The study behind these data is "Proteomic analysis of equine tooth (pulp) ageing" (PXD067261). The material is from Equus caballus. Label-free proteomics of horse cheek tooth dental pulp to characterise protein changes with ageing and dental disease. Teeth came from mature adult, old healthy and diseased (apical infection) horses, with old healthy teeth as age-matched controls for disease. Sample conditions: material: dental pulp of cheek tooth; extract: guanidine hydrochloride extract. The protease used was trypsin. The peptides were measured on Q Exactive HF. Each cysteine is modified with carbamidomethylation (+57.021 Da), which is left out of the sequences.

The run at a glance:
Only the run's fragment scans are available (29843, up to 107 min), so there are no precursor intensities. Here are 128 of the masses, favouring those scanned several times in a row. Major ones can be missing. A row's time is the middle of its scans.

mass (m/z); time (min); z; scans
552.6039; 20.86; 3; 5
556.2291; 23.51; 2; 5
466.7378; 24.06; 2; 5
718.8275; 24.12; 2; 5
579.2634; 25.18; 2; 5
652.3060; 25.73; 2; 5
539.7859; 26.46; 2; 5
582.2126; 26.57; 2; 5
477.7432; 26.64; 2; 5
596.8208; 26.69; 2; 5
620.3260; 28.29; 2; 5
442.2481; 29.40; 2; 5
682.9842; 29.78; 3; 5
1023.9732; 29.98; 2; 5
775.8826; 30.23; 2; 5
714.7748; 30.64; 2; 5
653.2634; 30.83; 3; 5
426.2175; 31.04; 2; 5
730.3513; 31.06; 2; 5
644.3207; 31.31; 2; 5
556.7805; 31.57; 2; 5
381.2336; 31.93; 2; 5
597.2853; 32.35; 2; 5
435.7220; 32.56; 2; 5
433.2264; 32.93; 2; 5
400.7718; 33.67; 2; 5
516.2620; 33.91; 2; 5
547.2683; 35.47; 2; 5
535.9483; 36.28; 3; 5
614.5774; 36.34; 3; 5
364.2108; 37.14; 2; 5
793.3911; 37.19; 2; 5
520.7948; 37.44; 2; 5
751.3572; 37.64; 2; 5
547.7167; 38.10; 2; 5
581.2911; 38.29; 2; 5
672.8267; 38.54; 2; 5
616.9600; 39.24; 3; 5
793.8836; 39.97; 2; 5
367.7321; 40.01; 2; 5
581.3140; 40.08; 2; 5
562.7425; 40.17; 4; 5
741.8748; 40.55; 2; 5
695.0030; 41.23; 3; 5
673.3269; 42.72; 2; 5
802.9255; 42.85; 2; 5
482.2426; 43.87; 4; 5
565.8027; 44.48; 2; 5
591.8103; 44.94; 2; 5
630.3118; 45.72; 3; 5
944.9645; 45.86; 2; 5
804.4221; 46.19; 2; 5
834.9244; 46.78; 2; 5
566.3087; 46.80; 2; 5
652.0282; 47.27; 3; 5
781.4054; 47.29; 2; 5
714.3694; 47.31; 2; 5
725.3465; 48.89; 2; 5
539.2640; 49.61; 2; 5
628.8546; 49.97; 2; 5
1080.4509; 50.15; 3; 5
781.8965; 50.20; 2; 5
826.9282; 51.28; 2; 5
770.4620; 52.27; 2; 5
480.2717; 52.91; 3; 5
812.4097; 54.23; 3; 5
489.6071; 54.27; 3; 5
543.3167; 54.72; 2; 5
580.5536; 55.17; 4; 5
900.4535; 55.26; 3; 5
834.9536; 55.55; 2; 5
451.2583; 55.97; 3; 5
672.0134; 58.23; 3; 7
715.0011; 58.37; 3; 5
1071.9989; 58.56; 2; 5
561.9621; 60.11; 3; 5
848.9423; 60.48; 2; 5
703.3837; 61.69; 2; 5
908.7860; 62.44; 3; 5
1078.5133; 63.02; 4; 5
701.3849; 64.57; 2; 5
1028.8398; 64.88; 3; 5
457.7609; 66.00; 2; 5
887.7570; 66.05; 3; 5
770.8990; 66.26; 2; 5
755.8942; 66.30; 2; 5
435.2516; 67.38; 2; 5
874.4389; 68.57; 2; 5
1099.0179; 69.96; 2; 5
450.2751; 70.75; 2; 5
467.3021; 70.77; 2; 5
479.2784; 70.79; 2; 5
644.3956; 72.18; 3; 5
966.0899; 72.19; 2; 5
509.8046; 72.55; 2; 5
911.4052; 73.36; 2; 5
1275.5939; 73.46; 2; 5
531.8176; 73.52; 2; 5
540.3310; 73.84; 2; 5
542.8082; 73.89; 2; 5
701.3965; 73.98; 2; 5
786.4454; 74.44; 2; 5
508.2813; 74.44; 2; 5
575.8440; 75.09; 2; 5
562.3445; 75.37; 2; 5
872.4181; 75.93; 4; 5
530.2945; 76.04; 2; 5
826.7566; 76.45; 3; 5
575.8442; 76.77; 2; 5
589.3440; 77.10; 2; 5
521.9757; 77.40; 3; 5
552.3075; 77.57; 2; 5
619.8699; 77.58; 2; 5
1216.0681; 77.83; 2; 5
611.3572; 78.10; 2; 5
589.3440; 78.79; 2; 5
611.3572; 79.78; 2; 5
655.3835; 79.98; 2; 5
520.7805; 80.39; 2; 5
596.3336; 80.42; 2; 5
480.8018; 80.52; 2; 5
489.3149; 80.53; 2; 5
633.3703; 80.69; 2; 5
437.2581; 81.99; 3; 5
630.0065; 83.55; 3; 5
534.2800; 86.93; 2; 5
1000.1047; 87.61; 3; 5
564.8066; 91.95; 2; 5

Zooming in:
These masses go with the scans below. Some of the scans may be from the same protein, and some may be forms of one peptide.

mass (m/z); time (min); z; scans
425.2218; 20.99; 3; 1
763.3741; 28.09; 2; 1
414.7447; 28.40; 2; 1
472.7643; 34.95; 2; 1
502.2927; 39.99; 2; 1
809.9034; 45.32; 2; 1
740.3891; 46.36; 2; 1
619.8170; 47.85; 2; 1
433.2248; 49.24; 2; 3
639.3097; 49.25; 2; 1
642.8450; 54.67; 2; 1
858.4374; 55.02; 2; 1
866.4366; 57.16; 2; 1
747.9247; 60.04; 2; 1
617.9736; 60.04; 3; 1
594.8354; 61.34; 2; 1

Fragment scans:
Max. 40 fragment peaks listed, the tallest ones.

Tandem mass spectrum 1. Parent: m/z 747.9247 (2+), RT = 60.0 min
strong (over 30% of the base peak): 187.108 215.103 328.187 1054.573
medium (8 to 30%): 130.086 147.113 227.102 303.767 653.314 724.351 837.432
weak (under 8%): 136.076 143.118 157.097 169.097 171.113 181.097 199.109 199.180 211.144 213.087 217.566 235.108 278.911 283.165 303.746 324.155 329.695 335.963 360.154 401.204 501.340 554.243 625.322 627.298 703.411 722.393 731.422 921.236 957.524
Rank 1: DVLLPPETEVALAK
Probability: 99%
Annotated peaks: y1-NH3 (130.086), internal-VA-CO (143.118), y1 (147.113), internal-VA (171.113), a2 (187.108), internal-PE-CO (199.109), internal-LP (211.144), b2 (215.103), internal-PE (227.102), internal-PPE (324.155), b3 (328.187), internal-TEVA (401.204), y5 (501.340), internal-PPETE (554.243), internal-PETEVA (627.298), internal-PPETEV (653.314), y7 (731.422), y9 (957.524), y10 (1054.573)

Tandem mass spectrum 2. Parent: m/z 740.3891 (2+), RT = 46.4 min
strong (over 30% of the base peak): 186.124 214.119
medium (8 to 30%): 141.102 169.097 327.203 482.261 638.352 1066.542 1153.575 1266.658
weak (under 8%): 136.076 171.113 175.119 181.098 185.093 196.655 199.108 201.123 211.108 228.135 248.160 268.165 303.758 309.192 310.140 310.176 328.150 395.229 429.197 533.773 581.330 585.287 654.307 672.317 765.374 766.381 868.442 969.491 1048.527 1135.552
Rank 1: NVLSPTETGVSFTK
Probability: 99%
Annotated peaks: internal-PT-CO (171.113), internal-PT-H2O (181.098), internal-SP (185.093), a2 (186.124), internal-PT (199.108), internal-LS (201.123), b2 (214.119), y2 (248.160), b3-H2O (309.192), internal-PTE-H2O (310.140), b3-NH3 (310.176), b3 (327.203), internal-PTE (328.150), y3 (395.229), internal-PTET (429.197), y4 (482.261), y10 2+ (533.773), y5 (581.330), internal-PTETGV (585.287), y6 (638.352), y8 (868.442), y9 (969.491), y10-H2O (1048.527), y10 (1066.542), y11 (1153.575), y12 (1266.658)

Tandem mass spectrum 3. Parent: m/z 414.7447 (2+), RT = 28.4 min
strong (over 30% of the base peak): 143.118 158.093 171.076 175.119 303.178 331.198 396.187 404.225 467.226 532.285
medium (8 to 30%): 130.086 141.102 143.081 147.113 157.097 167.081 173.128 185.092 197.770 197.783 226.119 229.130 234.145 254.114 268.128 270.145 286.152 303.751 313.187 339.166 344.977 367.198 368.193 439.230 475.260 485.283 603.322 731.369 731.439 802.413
Rank 1: PSSILPSK
Probability: 99%
Annotated peaks: y1-NH3 (130.086), y1 (147.113), a2 (157.097), b2-H2O (167.081), b2 (185.092), y2 (234.145), b3-H2O (254.114), y3-H2O (313.187), y3 (331.198), b4-H2O (367.198)

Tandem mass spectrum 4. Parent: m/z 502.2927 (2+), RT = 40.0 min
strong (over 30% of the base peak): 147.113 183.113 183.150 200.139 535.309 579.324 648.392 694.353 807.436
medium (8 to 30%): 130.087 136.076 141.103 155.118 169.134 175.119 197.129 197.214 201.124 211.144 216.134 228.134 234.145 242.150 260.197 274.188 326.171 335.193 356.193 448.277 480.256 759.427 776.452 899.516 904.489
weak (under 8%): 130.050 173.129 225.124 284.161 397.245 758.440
Rank 1: NLQLSLTSK
Probability: 99%
Annotated peaks: y1-NH3 (130.087), y1 (147.113), internal-LS-CO (173.129), internal-LS-H2O (183.113), a2 (200.139), internal-LS (201.124), y2-H2O (216.134), b2 (228.134), y2 (234.145), internal-LQ (242.150), y3 (335.193), b3 (356.193), y4 (448.277), y5 (535.309), y6 (648.392), y7-H2O (758.440), y7-NH3 (759.427), y7 (776.452)

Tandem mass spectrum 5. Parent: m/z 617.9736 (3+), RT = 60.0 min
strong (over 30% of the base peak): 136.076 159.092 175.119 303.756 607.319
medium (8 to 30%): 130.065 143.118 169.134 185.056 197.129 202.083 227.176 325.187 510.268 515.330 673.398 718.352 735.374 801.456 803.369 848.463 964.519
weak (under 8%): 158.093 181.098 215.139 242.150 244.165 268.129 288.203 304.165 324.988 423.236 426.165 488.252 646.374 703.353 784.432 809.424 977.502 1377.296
Rank 1: SNPVQYWEIQPSTFR
Probability: 99%
Annotated peaks: imm Y (136.076), y1-NH3 (158.093), imm W (159.092), internal-PV-CO (169.134), y1 (175.119), b2-NH3 (185.056), internal-PV (197.129), b2 (202.083), internal-IQ (242.150), y5 2+ (304.165), internal-PVQ (325.187), y3 (423.236), internal-PVQY (488.252), y4 (510.268), y5 (607.319), y6-NH3 (718.352), y6 (735.374), internal-PVQYWE (803.369), y7 (848.463), y8 (977.502)

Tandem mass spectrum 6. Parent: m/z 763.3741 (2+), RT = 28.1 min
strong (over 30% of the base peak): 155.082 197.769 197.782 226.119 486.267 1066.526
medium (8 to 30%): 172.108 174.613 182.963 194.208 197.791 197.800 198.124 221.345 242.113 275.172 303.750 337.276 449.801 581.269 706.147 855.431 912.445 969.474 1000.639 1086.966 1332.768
Rank 1: FSPGAPGGPGSQPNQK
Probability: 90%
Annotated peaks: internal-PGA (226.119), internal-SPG (242.113), y2 (275.172), y4 (486.267), internal-PGSQPN (581.269), y8 (855.431), y9 (912.445), y10 (969.474), y11 (1066.526)

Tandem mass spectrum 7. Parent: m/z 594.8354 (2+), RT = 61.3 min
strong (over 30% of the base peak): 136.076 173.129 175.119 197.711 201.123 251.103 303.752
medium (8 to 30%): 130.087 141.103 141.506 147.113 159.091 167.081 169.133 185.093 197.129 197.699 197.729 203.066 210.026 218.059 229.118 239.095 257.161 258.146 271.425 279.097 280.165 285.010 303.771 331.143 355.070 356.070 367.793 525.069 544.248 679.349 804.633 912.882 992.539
Rank 1: unassigned

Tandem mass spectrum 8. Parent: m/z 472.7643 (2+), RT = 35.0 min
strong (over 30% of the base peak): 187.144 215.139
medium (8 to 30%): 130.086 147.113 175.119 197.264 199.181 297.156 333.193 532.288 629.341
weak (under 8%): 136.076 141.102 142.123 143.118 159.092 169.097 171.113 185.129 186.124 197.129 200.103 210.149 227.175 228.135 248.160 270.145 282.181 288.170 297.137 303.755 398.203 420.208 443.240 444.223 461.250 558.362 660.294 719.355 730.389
Rank 1: TLTPAQWK
Probability: 99%
Annotated peaks: y1-NH3 (130.086), internal-PA-CO (141.102), y1 (147.113), imm W (159.092), internal-PA (169.097), a2 (187.144), b2-H2O (197.129), internal-AQ (200.103), b2 (215.139), internal-TPA (270.145), internal-PAQ (297.156), y2 (333.193), internal-TPAQ (398.203), y3-H2O (443.240), y3-NH3 (444.223), y3 (461.250), y4 (532.288), y5 (629.341), y6 (730.389)

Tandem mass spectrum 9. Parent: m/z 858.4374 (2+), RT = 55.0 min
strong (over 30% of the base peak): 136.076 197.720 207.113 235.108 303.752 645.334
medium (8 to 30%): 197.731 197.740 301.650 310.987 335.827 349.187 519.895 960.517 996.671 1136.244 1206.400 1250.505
Rank 1: YAASSYLTLTPAQW[+15.9949]K
Probability: 35%
Annotated peaks: imm Y (136.076), a2 (207.113), b2 (235.108), y2 (349.187), y5 (645.334), y8 (960.517)

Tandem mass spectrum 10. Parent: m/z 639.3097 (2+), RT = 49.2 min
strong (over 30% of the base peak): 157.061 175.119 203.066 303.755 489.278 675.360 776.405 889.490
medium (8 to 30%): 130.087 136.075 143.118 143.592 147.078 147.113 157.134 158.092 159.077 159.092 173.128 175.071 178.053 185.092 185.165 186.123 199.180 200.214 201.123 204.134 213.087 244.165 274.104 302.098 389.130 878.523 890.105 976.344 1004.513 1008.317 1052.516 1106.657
Rank 1: SDADLTWNSLR
Probability: 99%
Annotated peaks: y1-NH3 (158.092), imm W (159.092), internal-SL-CO (173.128), a2 (175.071), y1 (175.119), internal-SL (201.123), b2 (203.066), b3 (274.104), internal-DAD (302.098), b4 (389.130), y4 (489.278), y5 (675.360), y6 (776.405), y7 (889.490), y8 (1004.513)

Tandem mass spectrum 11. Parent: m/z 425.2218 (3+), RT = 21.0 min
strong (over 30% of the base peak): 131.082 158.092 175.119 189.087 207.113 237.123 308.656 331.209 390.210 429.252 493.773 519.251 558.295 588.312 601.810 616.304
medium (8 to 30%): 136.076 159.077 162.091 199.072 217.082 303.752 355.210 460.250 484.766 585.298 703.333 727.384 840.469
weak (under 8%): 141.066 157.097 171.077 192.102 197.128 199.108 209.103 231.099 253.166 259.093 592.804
Rank 1: ASEELRQEGVR
Probability: 99%
Annotated peaks: a2 (131.082), b2-H2O (141.066), internal-GV (157.097), y1-NH3 (158.092), b2 (159.077), y1 (175.119), internal-SE-CO (189.087), internal-SE-H2O (199.072), internal-SE (217.082), internal-EE-CO (231.099), internal-EE (259.093), y3 (331.209), y7 2+ (429.252), y4 (460.250), y8-H2O 2+ (484.766), y8 2+ (493.773), y9 2+ (558.295), y5 (588.312), y10-H2O 2+ (592.804), y10 2+ (601.810), y6-NH3 (727.384), y7-NH3 (840.469)

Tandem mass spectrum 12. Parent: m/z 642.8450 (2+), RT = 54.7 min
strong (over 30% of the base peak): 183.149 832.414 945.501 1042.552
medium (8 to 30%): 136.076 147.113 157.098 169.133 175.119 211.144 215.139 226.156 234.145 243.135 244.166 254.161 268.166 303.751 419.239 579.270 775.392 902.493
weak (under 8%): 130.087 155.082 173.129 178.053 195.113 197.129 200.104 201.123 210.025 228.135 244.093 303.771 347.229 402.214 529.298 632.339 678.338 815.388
Rank 1: LEPLGPVCPFR
Probability: 99%
Annotated peaks: internal-GP (155.082), internal-PV-CO (169.133), y1 (175.119), internal-PL-CO (183.149), internal-PV (197.129), internal-PL (211.144), a2 (215.139), b2 (243.135), internal-PLG (268.166), y3-NH3 (402.214), y3 (419.239), y4 (579.270), y5 (678.338), y6 (775.392), y7-NH3 (815.388), y7 (832.414), y8 (945.501), y9 (1042.552)

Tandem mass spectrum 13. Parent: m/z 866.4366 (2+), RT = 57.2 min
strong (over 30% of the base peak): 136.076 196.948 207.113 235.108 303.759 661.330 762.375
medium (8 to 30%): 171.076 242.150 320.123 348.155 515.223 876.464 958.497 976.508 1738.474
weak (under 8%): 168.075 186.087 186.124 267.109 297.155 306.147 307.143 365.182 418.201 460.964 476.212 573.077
Rank 1: YAASSYLTLTPAQW[+31.9898]K
Probability: 40%
Annotated peaks: imm Y (136.076), a2 (207.113), b2 (235.108), internal-PAQ (297.155), b3 (306.147), y2-NH3 (348.155), y2 (365.182), y3-NH3 (476.212), internal-PAQW[+31.9898] (515.223), y5 (661.330), y6 (762.375), y8-H2O (958.497), y8 (976.508)

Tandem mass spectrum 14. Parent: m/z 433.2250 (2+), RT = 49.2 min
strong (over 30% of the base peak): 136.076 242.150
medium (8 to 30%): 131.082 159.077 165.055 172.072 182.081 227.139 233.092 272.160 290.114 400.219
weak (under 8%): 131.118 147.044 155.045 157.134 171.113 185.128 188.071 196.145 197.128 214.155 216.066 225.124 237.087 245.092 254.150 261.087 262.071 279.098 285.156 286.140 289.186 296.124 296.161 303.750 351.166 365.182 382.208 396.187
Rank 1: SAIQLGNY
Probability: 95%
Annotated peaks: a2 (131.082), imm Y (136.076), internal-AI-CO (157.134), b2 (159.077), internal-LG (171.113), internal-GN (172.072), y1 (182.081), internal-AI (185.128), internal-IQ-CO (214.155), internal-IQ (242.150), b3-H2O (254.150), b3 (272.160), y2-NH3 (279.098), internal-LGN (285.156), y2 (296.124), b4-H2O (382.208), b4 (400.219)

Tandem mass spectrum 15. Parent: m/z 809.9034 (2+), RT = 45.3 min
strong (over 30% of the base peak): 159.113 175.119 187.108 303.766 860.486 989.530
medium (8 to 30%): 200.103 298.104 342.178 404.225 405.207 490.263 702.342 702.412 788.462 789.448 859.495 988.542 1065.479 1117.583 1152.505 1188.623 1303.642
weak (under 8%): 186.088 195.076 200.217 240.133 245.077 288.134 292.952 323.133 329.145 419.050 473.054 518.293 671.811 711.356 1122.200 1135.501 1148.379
Rank 1: SVEDAQEASLALTQ[+0.9840]R
Probability: 95%
Annotated peaks: a2 (159.113), y1 (175.119), b2 (187.108), internal-AQ (200.103), internal-ED (245.077), internal-AQE (329.145), y3 (405.207), y4 (518.293), y6 (702.412), y7 (789.448), y8 (860.486), y9 (989.530), y10 (1117.583), y11 (1188.623), y12 (1303.642)

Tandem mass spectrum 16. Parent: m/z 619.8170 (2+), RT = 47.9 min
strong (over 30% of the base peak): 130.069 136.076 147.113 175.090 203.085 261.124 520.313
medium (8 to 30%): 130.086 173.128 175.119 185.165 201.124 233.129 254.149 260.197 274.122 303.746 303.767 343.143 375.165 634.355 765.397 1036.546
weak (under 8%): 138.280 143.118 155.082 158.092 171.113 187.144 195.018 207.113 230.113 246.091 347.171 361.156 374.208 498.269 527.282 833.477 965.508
Rank 1: MAASIMNPYIK
Probability: 99%
Annotated peaks: y1-NH3 (130.086), imm Y (136.076), y1 (147.113), internal-SI-CO (173.128), a2 (175.090), internal-SI (201.124), b2 (203.085), internal-AAS (230.113), internal-PY-CO (233.129), internal-MN (246.091), y2 (260.197), internal-PY (261.124), b3 (274.122), b4-H2O (343.143), b4 (361.156), internal-PYI (374.208), internal-NPY (375.165), y4 (520.313), y5 (634.355), y6 (765.397), y8 (965.508), y9 (1036.546)

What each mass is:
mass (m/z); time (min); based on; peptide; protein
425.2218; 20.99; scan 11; ASEELRQEGVR; COL6A3
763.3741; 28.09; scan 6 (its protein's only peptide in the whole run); FSPGAPGGPGSQPNQK; ZYX (rests on one peptide)
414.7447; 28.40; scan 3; PSSILPSK; MAP4
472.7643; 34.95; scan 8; TLTPAQWK; IGL
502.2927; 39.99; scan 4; NLQLSLTSK; COL6A3
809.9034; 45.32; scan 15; SVEDAQEASLALTQ[+0.9840]R; COL6A3
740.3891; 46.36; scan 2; NVLSPTETGVSFTK; MAP4
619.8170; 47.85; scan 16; MAASIMNPYIK; ATP5PO
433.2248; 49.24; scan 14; SAIQLGNY; DCN
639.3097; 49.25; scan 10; SDADLTWNSLR; Transferrin (F6PKE1)
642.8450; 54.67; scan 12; LEPLGPVCPFR; DCN
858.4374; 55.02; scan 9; YAASSYLTLTPAQW[+15.9949]K (only a guess); IGL, if the peptide is right
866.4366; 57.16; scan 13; YAASSYLTLTPAQW[+31.9898]K (only a guess); IGL, if the peptide is right
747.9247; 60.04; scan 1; DVLLPPETEVALAK; MAP4
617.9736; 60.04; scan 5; SNPVQYWEIQPSTFR; DCN
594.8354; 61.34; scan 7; unassigned; -

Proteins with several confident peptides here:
- Scans 1, 2 and 3: 3 peptides of Microtubule-associated protein (MAP4, A0A3Q2LJQ0). These scans cover residues 317-330, 491-504 and 1831-1838 of its 2221 residues.
- Scans 4, 11 and 15: 3 peptides of Collagen alpha-3(VI) chain (COL6A3, A0A5F5PTP6). These scans cover residues 1861-1875, 2071-2081 and 2581-2589 of its 3273 residues.
- Scans 5, 12 and 14: 3 peptides of Decorin (DCN, O46542). These scans cover residues 48-58, 332-346 and 352-359 of its 360 residues.